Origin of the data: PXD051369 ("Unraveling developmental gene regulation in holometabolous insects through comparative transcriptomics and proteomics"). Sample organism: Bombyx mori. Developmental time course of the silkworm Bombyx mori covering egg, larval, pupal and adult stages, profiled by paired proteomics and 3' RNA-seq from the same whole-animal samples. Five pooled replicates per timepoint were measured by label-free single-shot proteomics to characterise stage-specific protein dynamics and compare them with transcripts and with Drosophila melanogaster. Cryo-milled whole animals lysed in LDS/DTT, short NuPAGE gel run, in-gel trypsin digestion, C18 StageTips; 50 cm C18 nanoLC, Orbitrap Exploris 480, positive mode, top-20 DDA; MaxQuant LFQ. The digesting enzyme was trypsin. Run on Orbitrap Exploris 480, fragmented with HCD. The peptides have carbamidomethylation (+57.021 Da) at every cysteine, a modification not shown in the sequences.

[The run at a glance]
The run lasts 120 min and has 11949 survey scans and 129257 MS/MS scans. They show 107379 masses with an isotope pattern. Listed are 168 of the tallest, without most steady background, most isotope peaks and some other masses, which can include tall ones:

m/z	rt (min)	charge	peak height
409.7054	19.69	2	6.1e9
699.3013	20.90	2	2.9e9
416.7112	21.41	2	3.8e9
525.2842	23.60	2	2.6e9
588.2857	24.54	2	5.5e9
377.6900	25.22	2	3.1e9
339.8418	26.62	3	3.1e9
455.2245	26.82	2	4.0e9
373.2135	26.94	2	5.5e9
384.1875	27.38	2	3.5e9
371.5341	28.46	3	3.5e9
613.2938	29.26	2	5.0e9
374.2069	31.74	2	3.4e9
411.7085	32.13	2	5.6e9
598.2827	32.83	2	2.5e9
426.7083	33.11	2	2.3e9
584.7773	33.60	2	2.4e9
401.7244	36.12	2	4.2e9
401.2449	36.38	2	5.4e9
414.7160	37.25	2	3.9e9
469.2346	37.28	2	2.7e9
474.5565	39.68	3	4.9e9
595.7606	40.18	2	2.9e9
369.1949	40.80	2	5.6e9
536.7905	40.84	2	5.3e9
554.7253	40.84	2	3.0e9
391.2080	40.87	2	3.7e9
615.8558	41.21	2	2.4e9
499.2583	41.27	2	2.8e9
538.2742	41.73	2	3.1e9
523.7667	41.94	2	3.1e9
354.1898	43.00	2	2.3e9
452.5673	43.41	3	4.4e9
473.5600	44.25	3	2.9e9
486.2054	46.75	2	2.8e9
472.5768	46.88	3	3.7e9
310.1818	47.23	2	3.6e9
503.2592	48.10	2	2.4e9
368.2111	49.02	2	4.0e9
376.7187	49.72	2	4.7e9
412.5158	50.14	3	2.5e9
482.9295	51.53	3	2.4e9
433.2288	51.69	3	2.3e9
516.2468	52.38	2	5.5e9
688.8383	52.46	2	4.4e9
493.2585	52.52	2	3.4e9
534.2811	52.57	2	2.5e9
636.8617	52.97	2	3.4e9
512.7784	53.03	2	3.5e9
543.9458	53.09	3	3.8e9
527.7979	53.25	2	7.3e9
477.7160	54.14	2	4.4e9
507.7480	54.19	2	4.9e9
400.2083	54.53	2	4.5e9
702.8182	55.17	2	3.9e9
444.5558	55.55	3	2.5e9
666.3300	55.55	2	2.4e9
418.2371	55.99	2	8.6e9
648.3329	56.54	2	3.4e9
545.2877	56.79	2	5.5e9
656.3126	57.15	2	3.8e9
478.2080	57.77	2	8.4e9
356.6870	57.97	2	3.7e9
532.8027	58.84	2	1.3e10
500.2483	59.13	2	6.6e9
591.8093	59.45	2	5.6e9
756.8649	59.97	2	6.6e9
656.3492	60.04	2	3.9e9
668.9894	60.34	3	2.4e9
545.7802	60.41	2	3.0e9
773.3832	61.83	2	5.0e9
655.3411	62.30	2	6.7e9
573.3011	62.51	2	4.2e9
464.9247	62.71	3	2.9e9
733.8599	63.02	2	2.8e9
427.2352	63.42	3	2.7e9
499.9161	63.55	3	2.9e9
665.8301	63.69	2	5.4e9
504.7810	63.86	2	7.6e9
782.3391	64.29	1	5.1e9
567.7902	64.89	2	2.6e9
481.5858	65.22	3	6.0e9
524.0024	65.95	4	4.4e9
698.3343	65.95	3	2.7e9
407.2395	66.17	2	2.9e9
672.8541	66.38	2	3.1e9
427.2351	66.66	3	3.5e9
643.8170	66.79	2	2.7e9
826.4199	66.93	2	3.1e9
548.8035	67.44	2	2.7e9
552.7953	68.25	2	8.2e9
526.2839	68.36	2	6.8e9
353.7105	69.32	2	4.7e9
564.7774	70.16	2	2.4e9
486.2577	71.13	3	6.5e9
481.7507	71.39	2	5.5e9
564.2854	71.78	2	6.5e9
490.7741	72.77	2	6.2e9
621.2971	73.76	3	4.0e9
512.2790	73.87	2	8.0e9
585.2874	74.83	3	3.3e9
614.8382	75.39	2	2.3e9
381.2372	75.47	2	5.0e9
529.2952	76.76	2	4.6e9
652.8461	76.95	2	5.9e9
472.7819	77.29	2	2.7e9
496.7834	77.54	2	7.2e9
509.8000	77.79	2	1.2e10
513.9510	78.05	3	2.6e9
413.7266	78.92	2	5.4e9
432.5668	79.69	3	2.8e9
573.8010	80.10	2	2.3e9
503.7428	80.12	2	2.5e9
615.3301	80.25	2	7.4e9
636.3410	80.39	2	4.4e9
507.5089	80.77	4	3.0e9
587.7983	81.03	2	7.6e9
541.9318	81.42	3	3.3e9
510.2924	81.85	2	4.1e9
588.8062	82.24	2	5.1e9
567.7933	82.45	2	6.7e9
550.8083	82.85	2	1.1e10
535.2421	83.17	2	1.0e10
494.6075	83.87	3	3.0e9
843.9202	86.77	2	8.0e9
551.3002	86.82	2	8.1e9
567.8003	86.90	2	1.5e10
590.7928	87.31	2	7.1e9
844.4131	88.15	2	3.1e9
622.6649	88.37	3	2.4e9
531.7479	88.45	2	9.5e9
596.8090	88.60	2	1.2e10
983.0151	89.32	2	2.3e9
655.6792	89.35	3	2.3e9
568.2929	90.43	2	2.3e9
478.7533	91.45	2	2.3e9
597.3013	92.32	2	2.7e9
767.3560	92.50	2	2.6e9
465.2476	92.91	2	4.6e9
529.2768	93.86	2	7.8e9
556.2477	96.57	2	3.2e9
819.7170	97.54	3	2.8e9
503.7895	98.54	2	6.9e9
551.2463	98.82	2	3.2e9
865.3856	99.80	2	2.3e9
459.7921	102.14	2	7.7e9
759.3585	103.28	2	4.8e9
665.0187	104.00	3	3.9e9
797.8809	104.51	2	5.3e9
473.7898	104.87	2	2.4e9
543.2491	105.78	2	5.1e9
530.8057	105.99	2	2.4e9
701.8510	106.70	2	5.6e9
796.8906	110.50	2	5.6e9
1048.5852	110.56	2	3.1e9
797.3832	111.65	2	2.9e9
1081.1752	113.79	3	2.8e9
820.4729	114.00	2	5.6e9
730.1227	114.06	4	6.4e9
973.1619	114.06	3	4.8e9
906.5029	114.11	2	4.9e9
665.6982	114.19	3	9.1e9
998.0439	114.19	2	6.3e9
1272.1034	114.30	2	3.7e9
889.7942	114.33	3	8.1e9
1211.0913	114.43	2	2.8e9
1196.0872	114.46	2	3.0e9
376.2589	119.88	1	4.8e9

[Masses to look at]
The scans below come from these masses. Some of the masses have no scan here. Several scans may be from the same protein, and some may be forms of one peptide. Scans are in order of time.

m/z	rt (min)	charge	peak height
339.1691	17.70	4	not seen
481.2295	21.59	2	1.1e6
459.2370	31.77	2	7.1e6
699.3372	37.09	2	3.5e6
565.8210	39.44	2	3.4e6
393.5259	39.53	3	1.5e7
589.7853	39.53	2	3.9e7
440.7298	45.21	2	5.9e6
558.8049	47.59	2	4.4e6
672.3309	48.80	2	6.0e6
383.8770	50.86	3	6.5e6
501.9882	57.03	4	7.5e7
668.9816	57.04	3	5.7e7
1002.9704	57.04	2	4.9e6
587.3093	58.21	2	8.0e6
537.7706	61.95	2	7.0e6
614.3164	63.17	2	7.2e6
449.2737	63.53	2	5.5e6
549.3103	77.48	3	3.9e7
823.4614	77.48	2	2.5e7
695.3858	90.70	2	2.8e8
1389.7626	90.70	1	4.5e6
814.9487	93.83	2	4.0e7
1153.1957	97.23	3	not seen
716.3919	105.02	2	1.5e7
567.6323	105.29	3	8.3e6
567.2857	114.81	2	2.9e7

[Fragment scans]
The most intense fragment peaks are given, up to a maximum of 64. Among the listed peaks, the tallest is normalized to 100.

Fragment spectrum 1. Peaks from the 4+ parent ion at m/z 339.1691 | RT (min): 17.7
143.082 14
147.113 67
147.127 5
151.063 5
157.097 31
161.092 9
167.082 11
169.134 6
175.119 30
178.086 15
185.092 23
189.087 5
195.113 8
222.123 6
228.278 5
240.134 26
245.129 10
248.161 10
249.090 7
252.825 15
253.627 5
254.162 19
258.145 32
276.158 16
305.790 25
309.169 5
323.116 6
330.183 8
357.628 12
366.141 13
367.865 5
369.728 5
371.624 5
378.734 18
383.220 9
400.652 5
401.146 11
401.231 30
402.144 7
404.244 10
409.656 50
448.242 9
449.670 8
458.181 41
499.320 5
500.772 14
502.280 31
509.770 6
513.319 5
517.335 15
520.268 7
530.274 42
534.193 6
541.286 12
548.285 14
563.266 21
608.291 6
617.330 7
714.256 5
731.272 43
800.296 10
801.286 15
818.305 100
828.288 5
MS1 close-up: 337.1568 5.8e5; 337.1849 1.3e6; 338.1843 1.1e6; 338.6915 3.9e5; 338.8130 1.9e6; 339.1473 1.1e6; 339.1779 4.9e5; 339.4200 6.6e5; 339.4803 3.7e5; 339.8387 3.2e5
Leading candidate: STM(ox)EDEKLKEK
Reliability: almost certain
Lower-ranked matches: none
From: Heat shock 70 kDa protein cognate 4 (BmHSC70-4, Q8N0P2)
Marked peaks:
m/z 147.113: y1
m/z 161.092: a2
m/z 189.087: b2
m/z 258.145: y2-H2O
m/z 276.158: y2
m/z 378.734: y6-H2O++
m/z 404.244: y3
m/z 499.320: y4-H2O
m/z 500.772: y8-H2O++
m/z 509.770: y8++
m/z 517.335: y4

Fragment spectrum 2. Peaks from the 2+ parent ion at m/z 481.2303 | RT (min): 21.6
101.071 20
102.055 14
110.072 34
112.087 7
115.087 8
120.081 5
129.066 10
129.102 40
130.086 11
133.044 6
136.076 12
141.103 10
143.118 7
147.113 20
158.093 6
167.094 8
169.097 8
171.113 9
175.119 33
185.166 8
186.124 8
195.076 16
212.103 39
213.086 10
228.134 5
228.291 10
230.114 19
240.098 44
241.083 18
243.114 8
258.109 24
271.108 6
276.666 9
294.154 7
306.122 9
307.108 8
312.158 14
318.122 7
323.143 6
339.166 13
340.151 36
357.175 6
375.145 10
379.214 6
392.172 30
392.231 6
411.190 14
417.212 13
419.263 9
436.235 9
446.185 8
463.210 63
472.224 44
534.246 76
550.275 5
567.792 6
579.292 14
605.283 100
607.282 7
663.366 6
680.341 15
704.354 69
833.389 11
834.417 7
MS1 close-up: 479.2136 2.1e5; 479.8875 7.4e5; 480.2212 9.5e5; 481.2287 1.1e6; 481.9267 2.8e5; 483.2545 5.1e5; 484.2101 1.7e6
Leading candidate: QEVAAAGCR
Reliability: almost certain
Lower-ranked matches: none
From: Aspartyl/asparaginy/proline hydroxylase domain-containing protein (A0A8R2C9D2)
Marked peaks:
m/z 101.071: a1
m/z 102.055: E immonium
m/z 112.087: R-NH3 immonium
m/z 129.066: AG internal
m/z 133.044: C(cam) immonium
m/z 143.118: VA-CO internal
m/z 158.093: y1-NH3
m/z 171.113: VA internal
m/z 175.119: y1
m/z 230.114: a2
m/z 240.098: b2-H2O
m/z 241.083: b2-NH3
m/z 258.109: b2
m/z 318.122: y2-NH3
m/z 339.166: b3-H2O
m/z 340.151: b3-NH3
m/z 357.175: b3
m/z 375.145: y3-NH3
m/z 392.172: y3
m/z 411.190: b4-NH3
m/z 446.185: y4-NH3
m/z 463.210: y4
m/z 472.224: precursor-H2O++
m/z 534.246: y5
m/z 605.283: y6
m/z 704.354: y7
m/z 833.389: y8

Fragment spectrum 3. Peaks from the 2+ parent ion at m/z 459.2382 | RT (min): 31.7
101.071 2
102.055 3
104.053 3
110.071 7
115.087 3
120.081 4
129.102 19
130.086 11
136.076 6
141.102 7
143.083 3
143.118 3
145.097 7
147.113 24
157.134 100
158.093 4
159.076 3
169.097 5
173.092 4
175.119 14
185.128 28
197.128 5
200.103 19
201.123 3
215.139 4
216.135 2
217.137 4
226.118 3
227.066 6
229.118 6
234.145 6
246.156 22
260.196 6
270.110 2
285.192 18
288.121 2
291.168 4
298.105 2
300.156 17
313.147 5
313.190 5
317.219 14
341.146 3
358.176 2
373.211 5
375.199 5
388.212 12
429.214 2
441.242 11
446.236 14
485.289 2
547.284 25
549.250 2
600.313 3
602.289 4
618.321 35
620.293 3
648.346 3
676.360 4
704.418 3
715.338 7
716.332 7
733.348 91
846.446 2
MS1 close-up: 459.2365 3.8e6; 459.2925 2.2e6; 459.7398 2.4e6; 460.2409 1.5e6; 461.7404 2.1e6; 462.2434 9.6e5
Leading candidate: ALDATAEAR
Reliability: almost certain
Lower-ranked matches: none
From: Aspartyl/asparaginy/proline hydroxylase domain-containing protein (A0A8R2C9D2)
Marked peaks:
m/z 102.055: E immonium
m/z 145.097: AT-CO internal
m/z 157.134: a2
m/z 158.093: y1-NH3
m/z 173.092: AT internal
m/z 175.119: y1
m/z 185.128: b2
m/z 201.123: LD-CO internal
m/z 229.118: LD internal
m/z 246.156: y2
m/z 270.110: DAT-H2O internal
m/z 288.121: DAT internal
m/z 300.156: b3
m/z 358.176: y3-NH3
m/z 375.199: y3
m/z 429.214: y4-NH3
m/z 446.236: y4
m/z 547.284: y5
m/z 600.313: y6-H2O
m/z 618.321: y6
m/z 715.338: y7-H2O
m/z 733.348: y7

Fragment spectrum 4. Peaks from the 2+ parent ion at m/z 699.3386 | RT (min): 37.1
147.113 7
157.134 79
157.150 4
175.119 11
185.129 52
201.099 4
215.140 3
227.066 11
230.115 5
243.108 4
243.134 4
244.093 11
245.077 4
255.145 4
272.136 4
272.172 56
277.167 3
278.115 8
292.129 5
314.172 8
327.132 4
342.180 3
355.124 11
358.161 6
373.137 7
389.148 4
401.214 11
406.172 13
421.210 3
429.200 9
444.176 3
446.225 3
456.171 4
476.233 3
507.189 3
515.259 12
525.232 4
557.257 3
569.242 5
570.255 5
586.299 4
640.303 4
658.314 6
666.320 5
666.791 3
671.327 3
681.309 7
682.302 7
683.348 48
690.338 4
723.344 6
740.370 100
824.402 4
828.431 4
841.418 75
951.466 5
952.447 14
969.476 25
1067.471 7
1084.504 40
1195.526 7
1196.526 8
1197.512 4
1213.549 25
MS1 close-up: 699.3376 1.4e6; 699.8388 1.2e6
Leading candidate: ALEDQTGPANEPR
Reliability: almost certain
Lower-ranked matches: none
From: Aspartyl/asparaginy/proline hydroxylase domain-containing protein (A0A8R2C9D2)
Marked peaks:
m/z 157.134: a2
m/z 175.119: y1
m/z 185.129: b2
m/z 215.140: LE-CO internal
m/z 227.066: ED-H2O internal
m/z 230.115: QT internal
m/z 243.134: LE internal
m/z 244.093: DQ internal
m/z 245.077: ED internal
m/z 255.145: y2-NH3
m/z 272.172: y2
m/z 314.172: b3
m/z 342.180: y6++
m/z 355.124: EDQ-H2O internal
m/z 358.161: LED internal
m/z 373.137: EDQ internal
m/z 401.214: y3
m/z 421.210: y8++
m/z 429.200: b4
m/z 476.233: y9-H2O++
m/z 515.259: y4
m/z 557.257: b5
m/z 586.299: y5
m/z 666.320: y6-NH3
m/z 683.348: y6
m/z 690.338: precursor-H2O++
m/z 723.344: y7-NH3
m/z 740.370: y7
m/z 841.418: y8
m/z 951.466: y9-H2O
m/z 952.447: y9-NH3
m/z 969.476: y9
m/z 1067.471: y10-NH3
m/z 1084.504: y10
m/z 1195.526: y11-H2O
m/z 1196.526: y11-NH3
m/z 1213.549: y11

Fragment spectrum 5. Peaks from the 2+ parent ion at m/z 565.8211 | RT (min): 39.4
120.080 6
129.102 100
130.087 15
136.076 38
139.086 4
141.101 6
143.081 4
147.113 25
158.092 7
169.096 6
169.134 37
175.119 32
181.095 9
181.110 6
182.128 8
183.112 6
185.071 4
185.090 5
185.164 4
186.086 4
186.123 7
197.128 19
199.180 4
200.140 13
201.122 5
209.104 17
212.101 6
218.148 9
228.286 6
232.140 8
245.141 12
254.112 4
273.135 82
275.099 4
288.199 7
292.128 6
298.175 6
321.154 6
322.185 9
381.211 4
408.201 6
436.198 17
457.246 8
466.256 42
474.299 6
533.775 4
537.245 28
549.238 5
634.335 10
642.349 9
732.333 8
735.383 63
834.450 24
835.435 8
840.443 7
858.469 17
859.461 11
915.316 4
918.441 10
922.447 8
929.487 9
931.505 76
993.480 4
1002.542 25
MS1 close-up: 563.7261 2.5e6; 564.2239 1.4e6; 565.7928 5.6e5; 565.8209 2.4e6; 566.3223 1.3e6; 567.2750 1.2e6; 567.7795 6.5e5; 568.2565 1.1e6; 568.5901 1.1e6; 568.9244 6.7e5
Leading candidate: KAPVTCSIVR
Reliability: almost certain
Lower-ranked matches: none
From: Aspartyl/asparaginy/proline hydroxylase domain-containing protein (A0A8R2C9D2)
Marked peaks:
m/z 158.092: y1-NH3
m/z 175.119: y1
m/z 182.128: b2-H2O
m/z 183.112: b2-NH3
m/z 200.140: b2
m/z 298.175: PVT internal
m/z 457.246: y8-H2O++
m/z 466.256: y8++
m/z 634.335: y5
m/z 735.383: y6
m/z 834.450: y7
m/z 931.505: y8
m/z 1002.542: y9

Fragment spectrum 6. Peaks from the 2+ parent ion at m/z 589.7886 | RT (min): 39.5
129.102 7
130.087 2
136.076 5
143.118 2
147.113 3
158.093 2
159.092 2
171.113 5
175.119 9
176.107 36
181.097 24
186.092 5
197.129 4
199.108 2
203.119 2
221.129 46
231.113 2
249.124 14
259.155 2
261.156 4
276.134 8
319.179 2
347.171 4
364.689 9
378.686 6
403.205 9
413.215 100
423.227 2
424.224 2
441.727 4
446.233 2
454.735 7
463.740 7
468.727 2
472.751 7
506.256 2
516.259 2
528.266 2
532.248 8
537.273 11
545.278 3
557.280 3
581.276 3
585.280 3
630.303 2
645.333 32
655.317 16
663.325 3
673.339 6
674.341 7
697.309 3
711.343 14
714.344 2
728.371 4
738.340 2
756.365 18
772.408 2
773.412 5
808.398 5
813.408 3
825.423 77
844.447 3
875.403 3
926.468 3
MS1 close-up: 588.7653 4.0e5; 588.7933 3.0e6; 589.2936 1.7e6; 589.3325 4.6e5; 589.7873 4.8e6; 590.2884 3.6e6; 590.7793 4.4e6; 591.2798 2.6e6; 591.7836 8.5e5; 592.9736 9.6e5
Leading candidate: RFPDNPNYR
Reliability: highly likely
Lower-ranked matches: none
From: Aspartyl/asparaginy/proline hydroxylase domain-containing protein (A0A8R2C9D2)
Marked peaks:
m/z 136.076: Y immonium
m/z 158.093: y1-NH3
m/z 175.119: y1
m/z 516.259: b4
m/z 532.248: y4-NH3
m/z 581.276: precursor-NH3++
m/z 630.303: b5
m/z 663.325: y5
m/z 875.403: y7

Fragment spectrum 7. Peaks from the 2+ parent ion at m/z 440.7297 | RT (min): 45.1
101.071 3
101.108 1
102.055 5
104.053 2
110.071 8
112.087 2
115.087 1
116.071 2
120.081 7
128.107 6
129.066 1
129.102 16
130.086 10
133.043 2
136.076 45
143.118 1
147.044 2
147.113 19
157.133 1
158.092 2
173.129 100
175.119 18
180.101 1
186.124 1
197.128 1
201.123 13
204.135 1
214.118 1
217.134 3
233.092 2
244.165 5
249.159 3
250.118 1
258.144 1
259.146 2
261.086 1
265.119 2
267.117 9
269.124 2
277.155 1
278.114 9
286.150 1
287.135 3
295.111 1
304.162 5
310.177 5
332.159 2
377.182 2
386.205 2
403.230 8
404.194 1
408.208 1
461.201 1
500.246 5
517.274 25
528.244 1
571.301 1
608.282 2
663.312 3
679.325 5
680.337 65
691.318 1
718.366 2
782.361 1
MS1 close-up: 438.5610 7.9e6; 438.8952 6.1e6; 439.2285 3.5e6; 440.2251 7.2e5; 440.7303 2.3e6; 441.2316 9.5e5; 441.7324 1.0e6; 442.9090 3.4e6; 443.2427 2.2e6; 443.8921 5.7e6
Leading candidate: SLYNVER
Reliability: highly likely
Lower-ranked matches: none
From: Aspartyl/asparaginy/proline hydroxylase domain-containing protein (A0A8R2C9D2)
Marked peaks:
m/z 102.055: E immonium
m/z 112.087: R-NH3 immonium
m/z 136.076: Y immonium
m/z 158.092: y1-NH3
m/z 173.129: a2
m/z 175.119: y1
m/z 186.124: NV-CO internal
m/z 201.123: b2
m/z 214.118: NV internal
m/z 249.159: LY-CO internal
m/z 250.118: YN-CO internal
m/z 277.155: LY internal
m/z 278.114: YN internal
m/z 286.150: y2-H2O
m/z 287.135: y2-NH3
m/z 304.162: y2
m/z 332.159: y5-NH3++
m/z 377.182: YNV internal
m/z 386.205: y3-NH3
m/z 403.230: y3
m/z 461.201: b4-NH3
m/z 500.246: y4-NH3
m/z 517.274: y4
m/z 663.312: y5-NH3
m/z 680.337: y5

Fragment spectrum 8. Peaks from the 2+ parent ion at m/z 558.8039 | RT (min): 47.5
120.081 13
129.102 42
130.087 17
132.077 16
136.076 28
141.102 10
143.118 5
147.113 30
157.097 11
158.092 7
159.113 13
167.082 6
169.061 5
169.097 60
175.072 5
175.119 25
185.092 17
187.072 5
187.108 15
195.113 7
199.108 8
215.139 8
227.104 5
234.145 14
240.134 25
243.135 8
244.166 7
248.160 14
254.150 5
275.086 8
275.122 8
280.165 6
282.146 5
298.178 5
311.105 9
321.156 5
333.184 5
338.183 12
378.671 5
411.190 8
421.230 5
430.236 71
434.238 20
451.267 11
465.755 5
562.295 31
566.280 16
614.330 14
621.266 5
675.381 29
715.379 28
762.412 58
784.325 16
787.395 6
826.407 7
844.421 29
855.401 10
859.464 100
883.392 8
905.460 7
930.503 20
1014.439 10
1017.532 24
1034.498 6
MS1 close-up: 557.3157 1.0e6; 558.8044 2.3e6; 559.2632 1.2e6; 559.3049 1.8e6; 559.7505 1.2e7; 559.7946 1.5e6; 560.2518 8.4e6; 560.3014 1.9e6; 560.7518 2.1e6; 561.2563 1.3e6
Leading candidate: VSAPSLQTSAR
Reliability: almost certain
Lower-ranked matches: none
From: Aspartyl/asparaginy/proline hydroxylase domain-containing protein (A0A8R2C9D2)
Marked peaks:
m/z 157.097: PS-CO internal
m/z 158.092: y1-NH3
m/z 159.113: a2
m/z 167.082: PS-H2O internal
m/z 169.097: b2-H2O
m/z 175.119: y1
m/z 185.092: PS internal
m/z 187.108: b2
m/z 240.134: b3-H2O
m/z 280.165: PSL-H2O internal
m/z 298.178: PSL internal
m/z 421.230: y8-H2O++
m/z 430.236: y8++
m/z 434.238: y4
m/z 465.755: y9++
m/z 562.295: y5
m/z 675.381: y6
m/z 762.412: y7
m/z 859.464: y8
m/z 930.503: y9
m/z 1017.532: y10
Another precursor seems to contribute: NCETYIYR (2+, m/z 559.75): y2 338.183, y3 451.267, y4 614.330, y5 715.379, y6 844.421

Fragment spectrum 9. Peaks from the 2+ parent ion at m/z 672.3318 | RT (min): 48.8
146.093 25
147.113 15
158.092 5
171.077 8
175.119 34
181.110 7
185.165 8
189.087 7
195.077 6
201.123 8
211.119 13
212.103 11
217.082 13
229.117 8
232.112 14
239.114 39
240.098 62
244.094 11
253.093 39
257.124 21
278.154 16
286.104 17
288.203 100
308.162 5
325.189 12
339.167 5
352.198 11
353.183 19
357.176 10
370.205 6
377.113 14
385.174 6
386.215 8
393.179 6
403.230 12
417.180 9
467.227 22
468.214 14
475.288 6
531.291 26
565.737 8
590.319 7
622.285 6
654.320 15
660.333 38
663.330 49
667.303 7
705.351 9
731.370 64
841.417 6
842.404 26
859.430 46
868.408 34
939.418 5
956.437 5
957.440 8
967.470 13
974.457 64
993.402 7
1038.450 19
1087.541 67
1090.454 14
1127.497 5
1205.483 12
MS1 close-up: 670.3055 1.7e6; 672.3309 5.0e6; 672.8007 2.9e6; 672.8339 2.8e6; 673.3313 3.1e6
Leading candidate: QQLDQAEQDLR
Reliability: almost certain
Lower-ranked matches: none
From: Aspartyl/asparaginy/proline hydroxylase domain-containing protein (A0A8R2C9D2)
Marked peaks:
m/z 158.092: y1-NH3
m/z 175.119: y1
m/z 201.123: LD-CO internal
m/z 229.117: LD internal
m/z 239.114: b2-H2O
m/z 240.098: b2-NH3
m/z 244.094: DQ internal
m/z 257.124: b2
m/z 288.203: y2
m/z 352.198: b3-H2O
m/z 353.183: b3-NH3
m/z 357.176: QLD internal
m/z 370.205: b3
m/z 403.230: y3
m/z 467.227: b4-H2O
m/z 468.214: b4-NH3
m/z 531.291: y4
m/z 660.333: y5
m/z 663.330: precursor-H2O++
m/z 667.303: b6-NH3
m/z 731.370: y6
m/z 841.417: y7-H2O
m/z 842.404: y7-NH3
m/z 859.430: y7
m/z 956.437: y8-H2O
m/z 974.457: y8
m/z 1038.450: b9-H2O
m/z 1087.541: y9
Another precursor seems to contribute: TDCVYDDTNIK (2+, m/z 672.29): y1 147.113, b2 217.082, b3 377.113, y4 475.288, y5 590.319, y7 868.408, y8 967.470

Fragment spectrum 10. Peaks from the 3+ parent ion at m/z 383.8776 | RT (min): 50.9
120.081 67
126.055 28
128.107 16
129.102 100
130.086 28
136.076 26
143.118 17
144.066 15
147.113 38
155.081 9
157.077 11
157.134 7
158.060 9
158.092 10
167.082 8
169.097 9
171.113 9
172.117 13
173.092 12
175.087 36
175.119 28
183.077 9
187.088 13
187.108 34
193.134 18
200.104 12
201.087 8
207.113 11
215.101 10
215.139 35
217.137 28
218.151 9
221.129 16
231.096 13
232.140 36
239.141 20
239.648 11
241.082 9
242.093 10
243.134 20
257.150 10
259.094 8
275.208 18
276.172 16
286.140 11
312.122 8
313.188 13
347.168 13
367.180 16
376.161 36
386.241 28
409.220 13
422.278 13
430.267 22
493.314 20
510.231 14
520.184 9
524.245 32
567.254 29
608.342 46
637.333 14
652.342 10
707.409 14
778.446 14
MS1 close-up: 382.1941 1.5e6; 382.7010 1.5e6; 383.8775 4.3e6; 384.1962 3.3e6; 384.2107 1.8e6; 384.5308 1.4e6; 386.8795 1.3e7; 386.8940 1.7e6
Leading candidate: LEEAVDAFKK
Reliability: almost certain
Lower-ranked matches: none
From: Aspartyl/asparaginy/proline hydroxylase domain-containing protein (A0A8R2C9D2)
Marked peaks:
m/z 120.081: F immonium
m/z 129.102: y1-H2O
m/z 130.086: y1-NH3
m/z 147.113: y1
m/z 215.139: a2
m/z 243.134: b2
m/z 275.208: y2
m/z 286.140: AVD internal
m/z 422.278: y3
m/z 493.314: y4
m/z 608.342: y5
m/z 707.409: y6
m/z 778.446: y7

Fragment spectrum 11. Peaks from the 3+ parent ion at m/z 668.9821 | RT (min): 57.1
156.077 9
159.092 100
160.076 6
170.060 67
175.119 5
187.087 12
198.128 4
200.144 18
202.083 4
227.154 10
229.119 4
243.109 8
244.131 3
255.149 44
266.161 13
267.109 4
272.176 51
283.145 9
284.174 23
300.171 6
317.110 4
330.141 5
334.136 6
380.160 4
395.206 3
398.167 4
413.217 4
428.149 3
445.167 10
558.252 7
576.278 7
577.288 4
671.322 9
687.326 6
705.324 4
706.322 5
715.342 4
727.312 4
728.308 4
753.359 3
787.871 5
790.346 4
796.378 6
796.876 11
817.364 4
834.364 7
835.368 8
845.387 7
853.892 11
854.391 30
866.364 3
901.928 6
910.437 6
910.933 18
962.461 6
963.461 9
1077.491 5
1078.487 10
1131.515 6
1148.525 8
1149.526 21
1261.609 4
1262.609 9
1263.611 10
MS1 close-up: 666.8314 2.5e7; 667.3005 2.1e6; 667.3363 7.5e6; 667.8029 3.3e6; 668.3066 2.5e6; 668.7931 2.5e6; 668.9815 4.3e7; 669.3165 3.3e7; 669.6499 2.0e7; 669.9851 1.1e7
Leading candidate: WLDSNQLADKEEYEHK
Reliability: almost certain
Lower-ranked matches: none
From: Heat shock 70 kDa protein cognate 4 (BmHSC70-4, Q8N0P2)
Marked peaks:
m/z 159.092: W immonium
m/z 266.161: y2-H2O
m/z 272.176: a2
m/z 284.174: y2
m/z 300.171: b2
m/z 317.110: DSN internal
m/z 330.141: SNQ internal
m/z 395.206: y3-H2O
m/z 413.217: y3
m/z 445.167: DSNQ internal
m/z 576.278: y4
m/z 577.288: b10-H2O++
m/z 705.324: y5
m/z 706.322: b12-H2O++
m/z 715.342: b12++
m/z 727.312: b6-NH3
m/z 787.871: b13-H2O++
m/z 796.876: b13++
m/z 834.364: y6
m/z 910.437: b8-H2O
m/z 962.461: y7
m/z 1077.491: y8
m/z 1131.515: y9-NH3
m/z 1148.525: y9
m/z 1261.609: y10

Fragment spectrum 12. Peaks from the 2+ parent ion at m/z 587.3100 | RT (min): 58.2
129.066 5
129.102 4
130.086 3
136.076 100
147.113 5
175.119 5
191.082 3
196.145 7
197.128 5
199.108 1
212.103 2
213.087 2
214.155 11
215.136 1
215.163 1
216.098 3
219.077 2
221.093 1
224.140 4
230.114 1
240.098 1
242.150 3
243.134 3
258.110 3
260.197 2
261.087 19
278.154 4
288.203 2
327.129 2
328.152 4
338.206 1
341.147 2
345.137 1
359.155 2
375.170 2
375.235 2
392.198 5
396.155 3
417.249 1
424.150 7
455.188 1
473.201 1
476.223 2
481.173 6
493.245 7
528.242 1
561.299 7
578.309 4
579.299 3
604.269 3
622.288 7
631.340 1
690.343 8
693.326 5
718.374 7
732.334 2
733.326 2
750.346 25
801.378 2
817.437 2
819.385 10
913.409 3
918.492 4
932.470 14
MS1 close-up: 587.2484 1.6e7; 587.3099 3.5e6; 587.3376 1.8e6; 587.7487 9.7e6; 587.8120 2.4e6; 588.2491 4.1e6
Leading candidate: QILEEGESLR
Reliability: almost certain
Lower-ranked matches: none
From: Aspartyl/asparaginy/proline hydroxylase domain-containing protein (A0A8R2C9D2)
Marked peaks:
m/z 175.119: y1
m/z 214.155: a2
m/z 224.140: b2-H2O
m/z 242.150: b2
m/z 288.203: y2
m/z 338.206: b3-NH3
m/z 375.235: y3
m/z 561.299: y5
m/z 578.309: precursor-H2O++
m/z 690.343: y6
m/z 801.378: y7-H2O
m/z 819.385: y7
m/z 932.470: y8
Another precursor seems to contribute: QETVSVDELR (2+, m/z 588.30): b2 258.110, b3 359.155, y3 417.249, y5 631.340, y6 718.374, y7 817.437, y8 918.492

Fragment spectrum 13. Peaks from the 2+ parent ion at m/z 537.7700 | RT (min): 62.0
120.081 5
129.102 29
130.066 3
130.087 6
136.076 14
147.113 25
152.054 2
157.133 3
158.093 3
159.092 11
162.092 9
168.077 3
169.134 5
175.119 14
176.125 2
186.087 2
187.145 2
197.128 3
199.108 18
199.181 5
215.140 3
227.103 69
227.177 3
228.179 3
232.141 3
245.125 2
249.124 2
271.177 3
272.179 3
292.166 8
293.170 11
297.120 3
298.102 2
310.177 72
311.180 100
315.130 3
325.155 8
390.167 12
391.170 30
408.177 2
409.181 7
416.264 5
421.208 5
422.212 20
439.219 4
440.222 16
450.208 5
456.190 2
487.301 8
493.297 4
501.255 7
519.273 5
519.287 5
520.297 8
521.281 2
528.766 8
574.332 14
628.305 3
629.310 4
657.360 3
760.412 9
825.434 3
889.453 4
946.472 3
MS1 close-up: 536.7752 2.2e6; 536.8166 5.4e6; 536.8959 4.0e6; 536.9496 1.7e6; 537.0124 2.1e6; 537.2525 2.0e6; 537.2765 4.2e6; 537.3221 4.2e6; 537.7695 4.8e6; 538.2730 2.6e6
Leading candidate: QGEWSAALGR
Reliability: highly likely
Lower-ranked matches: none
From: Aspartyl/asparaginy/proline hydroxylase domain-containing protein (A0A8R2C9D2)
Marked peaks:
m/z 158.093: a2
m/z 159.092: W immonium
m/z 168.077: b2-H2O
m/z 175.119: y1
m/z 176.125: y1 iso1
m/z 186.087: b2
m/z 232.141: y2
m/z 297.120: b3-H2O
m/z 298.102: b3-NH3
m/z 315.130: b3
m/z 416.264: y4
m/z 487.301: y5
m/z 528.766: precursor-H2O++
m/z 574.332: y6
m/z 760.412: y7
m/z 889.453: y8
m/z 946.472: y9

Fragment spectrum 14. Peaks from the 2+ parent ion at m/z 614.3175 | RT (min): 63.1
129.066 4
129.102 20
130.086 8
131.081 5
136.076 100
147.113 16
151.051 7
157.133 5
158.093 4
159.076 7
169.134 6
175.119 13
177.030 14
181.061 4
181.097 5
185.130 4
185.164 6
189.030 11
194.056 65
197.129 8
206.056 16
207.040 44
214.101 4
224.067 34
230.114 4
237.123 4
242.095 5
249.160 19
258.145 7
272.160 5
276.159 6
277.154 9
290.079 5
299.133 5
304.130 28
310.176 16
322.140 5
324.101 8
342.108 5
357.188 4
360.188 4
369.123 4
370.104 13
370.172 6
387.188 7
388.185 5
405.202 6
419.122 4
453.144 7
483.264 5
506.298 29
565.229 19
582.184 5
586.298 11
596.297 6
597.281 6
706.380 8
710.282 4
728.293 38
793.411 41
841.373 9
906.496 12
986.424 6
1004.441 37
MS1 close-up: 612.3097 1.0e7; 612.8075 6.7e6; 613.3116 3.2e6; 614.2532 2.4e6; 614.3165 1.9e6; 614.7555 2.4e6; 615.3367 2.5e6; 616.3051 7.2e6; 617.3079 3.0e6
Leading candidate: GTYLSAEPVYK
Reliability: almost certain
Lower-ranked matches: none
From: Aspartyl/asparaginy/proline hydroxylase domain-containing protein (A0A8R2C9D2)
Marked peaks:
m/z 129.102: y1-H2O
m/z 130.086: y1-NH3
m/z 131.081: a2
m/z 136.076: Y immonium
m/z 147.113: y1
m/z 159.076: b2
m/z 272.160: LSA internal
m/z 304.130: b3-H2O
m/z 310.176: y2
m/z 322.140: b3
m/z 506.298: y4
m/z 706.380: y6
m/z 793.411: y7
m/z 906.496: y8

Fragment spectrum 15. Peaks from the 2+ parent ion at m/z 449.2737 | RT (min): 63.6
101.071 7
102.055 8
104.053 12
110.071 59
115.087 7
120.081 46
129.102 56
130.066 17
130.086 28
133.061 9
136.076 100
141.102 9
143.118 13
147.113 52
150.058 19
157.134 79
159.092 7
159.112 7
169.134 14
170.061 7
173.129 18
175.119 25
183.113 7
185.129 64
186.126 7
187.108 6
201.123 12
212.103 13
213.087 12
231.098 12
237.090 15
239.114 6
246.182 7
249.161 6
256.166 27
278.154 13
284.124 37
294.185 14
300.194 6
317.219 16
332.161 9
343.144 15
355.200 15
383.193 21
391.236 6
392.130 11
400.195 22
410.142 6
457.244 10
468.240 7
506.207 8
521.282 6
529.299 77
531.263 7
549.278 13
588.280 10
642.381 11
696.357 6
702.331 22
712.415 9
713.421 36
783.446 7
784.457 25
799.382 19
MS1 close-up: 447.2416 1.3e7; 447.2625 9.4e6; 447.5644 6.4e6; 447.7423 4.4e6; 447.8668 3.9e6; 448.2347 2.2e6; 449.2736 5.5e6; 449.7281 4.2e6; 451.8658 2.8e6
Leading candidate: LAALPDAVK
Reliability: almost certain
Lower-ranked matches: none
From: Exocyst complex component Sec3 C-terminal domain-containing protein (A0A8R2R592)
Marked peaks:
m/z 129.102: y1-H2O
m/z 130.086: y1-NH3
m/z 147.113: y1
m/z 157.134: a2
m/z 185.129: b2
m/z 246.182: y2
m/z 256.166: b3
m/z 284.124: PDA internal
m/z 300.194: y3-NH3
m/z 317.219: y3
m/z 383.193: PDAV internal
m/z 529.299: y5
m/z 642.381: y6
m/z 713.421: y7
m/z 784.457: y8

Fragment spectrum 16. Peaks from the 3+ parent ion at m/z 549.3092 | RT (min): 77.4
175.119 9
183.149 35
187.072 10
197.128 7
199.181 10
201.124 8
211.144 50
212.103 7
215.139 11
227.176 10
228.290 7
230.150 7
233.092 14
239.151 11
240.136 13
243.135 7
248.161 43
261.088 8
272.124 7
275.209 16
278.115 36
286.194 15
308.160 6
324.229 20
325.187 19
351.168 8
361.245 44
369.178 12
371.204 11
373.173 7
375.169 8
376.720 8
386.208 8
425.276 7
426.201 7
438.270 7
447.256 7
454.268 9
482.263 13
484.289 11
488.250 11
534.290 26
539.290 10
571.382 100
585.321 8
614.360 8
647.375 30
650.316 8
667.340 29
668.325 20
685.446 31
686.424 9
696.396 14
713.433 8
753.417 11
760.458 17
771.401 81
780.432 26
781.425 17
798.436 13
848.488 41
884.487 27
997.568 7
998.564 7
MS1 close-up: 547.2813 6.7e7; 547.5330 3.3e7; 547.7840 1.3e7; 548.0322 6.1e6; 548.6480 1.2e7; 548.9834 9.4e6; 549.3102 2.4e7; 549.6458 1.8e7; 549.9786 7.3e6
Leading candidate: QKELEGIYNPIITK
Reliability: highly likely
Lower-ranked matches: none
From: Heat shock 70 kDa protein cognate 4 (BmHSC70-4, Q8N0P2)
Marked peaks:
m/z 230.150: y2-H2O
m/z 239.151: b2-H2O
m/z 240.136: b2-NH3
m/z 248.161: y2
m/z 286.194: y5++
m/z 324.229: PII internal
m/z 325.187: NPI internal
m/z 361.245: y3
m/z 369.178: b3-NH3
m/z 375.169: YNP internal
m/z 386.208: b3
m/z 425.276: PIIT internal
m/z 438.270: NPII internal
m/z 482.263: b4-NH3
m/z 488.250: IYNP internal
m/z 571.382: y5
m/z 667.340: b6-H2O
m/z 668.325: b6-NH3
m/z 780.432: b7-H2O
m/z 798.436: b7
m/z 848.488: y7
Another precursor seems to contribute: RVDITADIILSGDKK (3+, m/z 548.65): y2 275.209, b3 371.204, y4 447.256, b4 484.289, y5 534.290, y6 647.375, y7 760.458, b7 771.401, b8 884.487, b9 997.568

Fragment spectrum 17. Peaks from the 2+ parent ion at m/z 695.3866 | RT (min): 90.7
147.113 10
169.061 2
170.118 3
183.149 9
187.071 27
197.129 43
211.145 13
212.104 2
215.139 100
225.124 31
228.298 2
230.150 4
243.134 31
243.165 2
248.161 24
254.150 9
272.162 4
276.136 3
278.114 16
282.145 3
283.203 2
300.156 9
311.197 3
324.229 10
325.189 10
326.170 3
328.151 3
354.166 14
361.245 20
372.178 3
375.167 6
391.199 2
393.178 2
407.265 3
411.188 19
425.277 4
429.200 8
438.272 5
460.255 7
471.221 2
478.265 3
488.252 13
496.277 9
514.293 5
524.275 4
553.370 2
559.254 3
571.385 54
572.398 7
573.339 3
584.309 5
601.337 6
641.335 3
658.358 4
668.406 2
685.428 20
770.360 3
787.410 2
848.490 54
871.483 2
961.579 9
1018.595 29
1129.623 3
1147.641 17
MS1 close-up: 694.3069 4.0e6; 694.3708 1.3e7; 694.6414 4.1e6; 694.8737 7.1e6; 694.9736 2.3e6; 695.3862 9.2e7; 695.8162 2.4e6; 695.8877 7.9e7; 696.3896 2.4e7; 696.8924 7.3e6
Relative to scan 16, this peptide measures about 256.15 Da lighter. The peaks in common include scan 16's y2, y3, y5 and y7.
Leading candidate: ELEGIYNPIITK
Reliability: almost certain
Lower-ranked matches: none
From: Heat shock 70 kDa protein cognate 4 (BmHSC70-4, Q8N0P2)
Marked peaks:
m/z 147.113: y1
m/z 169.061: EG-H2O internal
m/z 183.149: PI-CO internal
m/z 187.071: EG internal
m/z 211.145: PI internal
m/z 212.104: NP internal
m/z 215.139: a2
m/z 225.124: b2-H2O
m/z 230.150: y2-H2O
m/z 243.134: b2
m/z 248.161: y2
m/z 278.114: YN internal
m/z 282.145: LEG-H2O internal
m/z 300.156: LEG internal
m/z 324.229: PII internal
m/z 325.189: NPI internal
m/z 354.166: b3-H2O
m/z 361.245: y3
m/z 372.178: b3
m/z 375.167: YNP internal
m/z 391.199: IYN internal
m/z 411.188: b4-H2O
m/z 425.277: PIIT internal
m/z 429.200: b4
m/z 438.272: NPII internal
m/z 488.252: IYNP internal
m/z 524.275: b5-H2O
m/z 553.370: y5-H2O
m/z 571.385: y5
m/z 668.406: y6-NH3
m/z 685.428: y6
m/z 848.490: y7
m/z 961.579: y8
m/z 1018.595: y9
m/z 1129.623: y10-H2O
m/z 1147.641: y10

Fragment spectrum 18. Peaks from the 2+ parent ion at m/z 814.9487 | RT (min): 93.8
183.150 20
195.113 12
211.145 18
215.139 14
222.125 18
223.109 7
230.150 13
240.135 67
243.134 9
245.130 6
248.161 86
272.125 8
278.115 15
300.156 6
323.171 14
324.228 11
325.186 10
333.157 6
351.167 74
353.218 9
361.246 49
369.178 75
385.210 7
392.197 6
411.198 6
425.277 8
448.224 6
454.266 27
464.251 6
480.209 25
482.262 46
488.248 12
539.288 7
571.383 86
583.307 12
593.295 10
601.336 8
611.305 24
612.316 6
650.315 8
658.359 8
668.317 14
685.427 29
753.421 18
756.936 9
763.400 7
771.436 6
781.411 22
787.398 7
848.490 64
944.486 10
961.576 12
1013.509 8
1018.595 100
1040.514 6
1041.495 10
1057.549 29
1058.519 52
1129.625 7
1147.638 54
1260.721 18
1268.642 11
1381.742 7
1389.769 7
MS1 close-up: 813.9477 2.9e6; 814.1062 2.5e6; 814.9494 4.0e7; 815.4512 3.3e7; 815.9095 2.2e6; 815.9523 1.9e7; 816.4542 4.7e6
Against scan 16, this peptide measures about 17.02 Da lighter. Shared peaks include scan 16's y2, y3, y5 and y7. Moved by the same mass: scan 16's b3 to 369.178, b7 to 781.411.
Leading candidate: (pyro)-QKELEGIYNPIITK
Reliability: almost certain
Lower-ranked matches: none
From: Heat shock 70 kDa protein cognate 4 (BmHSC70-4, Q8N0P2)
Marked peaks:
m/z 183.150: PI-CO internal
m/z 211.145: PI internal
m/z 215.139: IT internal
m/z 222.125: b2-H2O
m/z 223.109: b2-NH3
m/z 230.150: y2-H2O
m/z 240.135: b2
m/z 243.134: EL internal
m/z 248.161: y2
m/z 278.115: YN internal
m/z 300.156: LEG internal
m/z 324.228: PII internal
m/z 325.186: NPI internal
m/z 351.167: b3-H2O
m/z 361.246: y3
m/z 369.178: b3
m/z 425.277: PIIT internal
m/z 448.224: GIYN internal
m/z 454.266: a4
m/z 464.251: b4-H2O
m/z 482.262: b4
m/z 488.248: IYNP internal
m/z 571.383: y5
m/z 583.307: a5
m/z 593.295: b5-H2O
m/z 611.305: b5
m/z 650.315: b6-H2O
m/z 685.427: y6
m/z 753.421: a7
m/z 763.400: b7-H2O
m/z 781.411: b7
m/z 848.490: y7
m/z 961.576: y8
m/z 1018.595: y9
m/z 1040.514: b9-H2O
m/z 1041.495: b9-NH3
m/z 1058.519: b9
m/z 1129.625: y10-H2O
m/z 1147.638: y10
m/z 1260.721: y11
m/z 1381.742: b12
m/z 1389.769: y12

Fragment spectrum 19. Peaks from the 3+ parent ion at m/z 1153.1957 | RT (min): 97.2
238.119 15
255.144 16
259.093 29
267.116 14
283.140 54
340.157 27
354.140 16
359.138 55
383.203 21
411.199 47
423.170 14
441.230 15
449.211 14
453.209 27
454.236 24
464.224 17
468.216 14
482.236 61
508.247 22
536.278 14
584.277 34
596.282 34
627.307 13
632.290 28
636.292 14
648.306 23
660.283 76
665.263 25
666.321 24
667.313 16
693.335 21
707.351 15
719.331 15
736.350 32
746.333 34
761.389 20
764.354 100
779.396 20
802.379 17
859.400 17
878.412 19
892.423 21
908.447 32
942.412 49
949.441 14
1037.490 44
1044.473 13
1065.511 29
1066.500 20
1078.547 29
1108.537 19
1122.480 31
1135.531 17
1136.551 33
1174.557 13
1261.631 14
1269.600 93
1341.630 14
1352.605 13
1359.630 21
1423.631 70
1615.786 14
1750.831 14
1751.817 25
Leading candidate: MYQGAGGVPGGM(ox)PGFPGGAPGAGGAAPGAGGAGPTIEEVD via the M+2 peak
Reliability: about even
Lower-ranked matches: MYQGAGGVP(ox)GGMPGFPGGAPGAGGAAPGAGGAGPTIEEVD via the M+2 peak - about even
The fragments leave the site open.
From: Heat shock 70 kDa protein cognate 4 (BmHSC70-4, Q8N0P2)
Marked peaks for the first candidate:
m/z 267.116: a2
m/z 283.140: PGGA internal
m/z 359.138: PGGM(ox) internal
m/z 411.199: PGAGGA internal
m/z 423.170: b3
m/z 665.263: b7
m/z 736.350: a8
m/z 746.333: b8-H2O
m/z 764.354: b8
m/z 802.379: y7
m/z 859.400: y8
m/z 1044.473: y11
m/z 1122.480: b12
m/z 1269.600: y14
m/z 1423.631: b15
m/z 1750.831: y21

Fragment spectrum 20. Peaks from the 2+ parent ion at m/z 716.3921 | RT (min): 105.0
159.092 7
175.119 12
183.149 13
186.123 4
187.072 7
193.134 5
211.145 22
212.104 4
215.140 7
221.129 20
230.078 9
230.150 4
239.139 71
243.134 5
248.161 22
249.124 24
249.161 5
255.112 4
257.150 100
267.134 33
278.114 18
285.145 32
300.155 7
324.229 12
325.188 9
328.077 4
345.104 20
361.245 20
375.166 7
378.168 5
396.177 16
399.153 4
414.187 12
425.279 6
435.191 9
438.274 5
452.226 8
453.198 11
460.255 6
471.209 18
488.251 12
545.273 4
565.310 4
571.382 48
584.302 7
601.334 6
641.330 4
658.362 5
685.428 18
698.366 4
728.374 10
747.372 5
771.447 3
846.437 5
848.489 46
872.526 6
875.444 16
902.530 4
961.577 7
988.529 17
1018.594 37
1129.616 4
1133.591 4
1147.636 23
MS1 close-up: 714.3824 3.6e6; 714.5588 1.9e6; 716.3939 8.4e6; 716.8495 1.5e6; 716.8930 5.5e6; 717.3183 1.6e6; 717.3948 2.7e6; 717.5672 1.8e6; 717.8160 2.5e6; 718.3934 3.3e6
Compared with scan 17, the neutral mass is about 42.01 Da heavier. The peaks in common include that scan's y2, y3, y5, y6, y7, y8, y9 and y10. Shifted by that mass: that scan's b2 to 285.145, b3 to 414.187, b4 to 471.209.
Leading candidate: (ac)-ELEGIYNPIITK
Reliability: more likely than not
Lower-ranked matches: none
From: Heat shock 70 kDa protein cognate 4 (BmHSC70-4, Q8N0P2), if the peptide is right
Marked peaks:
m/z 183.149: PI-CO internal
m/z 187.072: EG internal
m/z 211.145: PI internal
m/z 212.104: NP internal
m/z 215.140: IT internal
m/z 230.150: y2-H2O
m/z 243.134: LE internal
m/z 248.161: y2
m/z 257.150: a2
m/z 267.134: b2-H2O
m/z 278.114: YN internal
m/z 285.145: b2
m/z 300.155: LEG internal
m/z 324.229: PII internal
m/z 325.188: NPI internal
m/z 361.245: y3
m/z 375.166: YNP internal
m/z 396.177: b3-H2O
m/z 414.187: b3
m/z 425.279: PIIT internal
m/z 438.274: NPII internal
m/z 453.198: b4-H2O
m/z 471.209: b4
m/z 488.251: IYNP internal
m/z 571.382: y5
m/z 685.428: y6
m/z 848.489: y7
m/z 961.577: y8
m/z 1018.594: y9
m/z 1147.636: y10

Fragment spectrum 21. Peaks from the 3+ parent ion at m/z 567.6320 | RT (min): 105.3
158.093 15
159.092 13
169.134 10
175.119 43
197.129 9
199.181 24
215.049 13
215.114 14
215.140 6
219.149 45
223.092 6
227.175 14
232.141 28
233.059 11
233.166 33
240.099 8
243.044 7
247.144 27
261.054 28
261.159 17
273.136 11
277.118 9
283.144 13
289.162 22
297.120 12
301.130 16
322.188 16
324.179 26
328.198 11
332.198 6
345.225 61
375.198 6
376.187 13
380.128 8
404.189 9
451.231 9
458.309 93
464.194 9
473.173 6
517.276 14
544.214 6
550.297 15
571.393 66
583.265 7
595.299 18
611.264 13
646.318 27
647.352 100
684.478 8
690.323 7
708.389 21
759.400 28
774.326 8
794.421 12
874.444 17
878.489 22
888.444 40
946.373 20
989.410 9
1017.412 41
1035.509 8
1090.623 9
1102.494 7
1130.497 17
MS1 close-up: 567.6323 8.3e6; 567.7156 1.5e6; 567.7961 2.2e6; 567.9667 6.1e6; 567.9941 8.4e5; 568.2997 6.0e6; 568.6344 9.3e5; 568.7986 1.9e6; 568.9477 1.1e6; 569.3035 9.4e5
Leading candidate: FYYHYGDALLLLGR
Reliability: almost certain
Lower-ranked matches: none
From: Aspartyl/asparaginy/proline hydroxylase domain-containing protein (A0A8R2C9D2)
Marked peaks:
m/z 158.093: y1-NH3
m/z 175.119: y1
m/z 215.114: y2-NH3
m/z 232.141: y2
m/z 283.144: a2
m/z 328.198: y3-NH3
m/z 345.225: y3
m/z 458.309: y4
m/z 464.194: YYH internal
m/z 571.393: y5
m/z 583.265: a4
m/z 611.264: b4
m/z 684.478: y6
m/z 774.326: b5
m/z 946.373: b7
m/z 989.410: a8
m/z 1017.412: b8
m/z 1090.623: y10
m/z 1102.494: a9
m/z 1130.497: b9
Another precursor seems to contribute: VFEIEIDGGR (2+, m/z 567.79): b2 247.144, y3 289.162, b3 376.187, y4 404.189, y5 517.276, y6 646.318, y7 759.400, y8 888.444, y9 1035.509

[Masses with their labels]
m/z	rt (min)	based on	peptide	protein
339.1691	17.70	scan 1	STM(ox)EDEKLKEK	BmHSC70-4
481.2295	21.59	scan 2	QEVAAAGCR	Aspartyl/asparaginy/proline hydroxylase domain-containing protein (A0A8R2C9D2)
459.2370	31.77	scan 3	ALDATAEAR	Aspartyl/asparaginy/proline hydroxylase domain-containing protein (A0A8R2C9D2)
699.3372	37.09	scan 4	ALEDQTGPANEPR	Aspartyl/asparaginy/proline hydroxylase domain-containing protein (A0A8R2C9D2)
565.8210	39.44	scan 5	KAPVTCSIVR	Aspartyl/asparaginy/proline hydroxylase domain-containing protein (A0A8R2C9D2)
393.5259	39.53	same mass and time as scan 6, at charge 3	RFPDNPNYR	Aspartyl/asparaginy/proline hydroxylase domain-containing protein (A0A8R2C9D2)
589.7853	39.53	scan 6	RFPDNPNYR	Aspartyl/asparaginy/proline hydroxylase domain-containing protein (A0A8R2C9D2)
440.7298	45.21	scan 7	SLYNVER	Aspartyl/asparaginy/proline hydroxylase domain-containing protein (A0A8R2C9D2)
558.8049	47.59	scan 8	VSAPSLQTSAR	Aspartyl/asparaginy/proline hydroxylase domain-containing protein (A0A8R2C9D2)
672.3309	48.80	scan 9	QQLDQAEQDLR	Aspartyl/asparaginy/proline hydroxylase domain-containing protein (A0A8R2C9D2)
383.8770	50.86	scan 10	LEEAVDAFKK	Aspartyl/asparaginy/proline hydroxylase domain-containing protein (A0A8R2C9D2)
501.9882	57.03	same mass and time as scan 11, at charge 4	WLDSNQLADKEEYEHK	BmHSC70-4
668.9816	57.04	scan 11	WLDSNQLADKEEYEHK	BmHSC70-4
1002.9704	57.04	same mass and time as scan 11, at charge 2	WLDSNQLADKEEYEHK	BmHSC70-4
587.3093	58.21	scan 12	QILEEGESLR	Aspartyl/asparaginy/proline hydroxylase domain-containing protein (A0A8R2C9D2)
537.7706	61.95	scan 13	QGEWSAALGR	Aspartyl/asparaginy/proline hydroxylase domain-containing protein (A0A8R2C9D2)
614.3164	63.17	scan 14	GTYLSAEPVYK	Aspartyl/asparaginy/proline hydroxylase domain-containing protein (A0A8R2C9D2)
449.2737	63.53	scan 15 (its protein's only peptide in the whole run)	LAALPDAVK	Exocyst complex component Sec3 C-terminal domain-containing protein (A0A8R2R592) (rests on one peptide)
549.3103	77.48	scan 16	QKELEGIYNPIITK	BmHSC70-4
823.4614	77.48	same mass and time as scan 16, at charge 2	QKELEGIYNPIITK	BmHSC70-4
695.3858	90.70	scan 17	ELEGIYNPIITK	BmHSC70-4
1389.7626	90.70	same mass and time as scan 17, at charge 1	ELEGIYNPIITK	BmHSC70-4
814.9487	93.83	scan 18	(pyro)-QKELEGIYNPIITK	BmHSC70-4
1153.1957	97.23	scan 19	MYQGAGGVPGGM(ox)PGFPGGAPGAGGAAPGAGGAGPTIEEVD via the M+2 peak (site uncertain)	BmHSC70-4
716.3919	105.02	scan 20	(ac)-ELEGIYNPIITK (uncertain)	BmHSC70-4, if the peptide is right
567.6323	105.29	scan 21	FYYHYGDALLLLGR	Aspartyl/asparaginy/proline hydroxylase domain-containing protein (A0A8R2C9D2)
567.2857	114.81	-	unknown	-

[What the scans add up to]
- Scans 1, 11, 16, 17, 18 and 19: 5 peptides of Heat shock 70 kDa protein cognate 4 (BmHSC70-4, Q8N0P2). These scans cover residues 551-561 and 580-649 of its 649 residues. Scan 20 may belong here too.
- Scans 2, 3, 4, 5, 6, 7, 8, 9, 10, 12, 13, 14 and 21: 13 peptides of Aspartyl/asparaginy/proline hydroxylase domain-containing protein (A0A8R2C9D2). These scans cover residues 664-695, 703-711, 754-764, 769-777, 825-861, 885-891, 918-927 and 961-979 of its 1075 residues.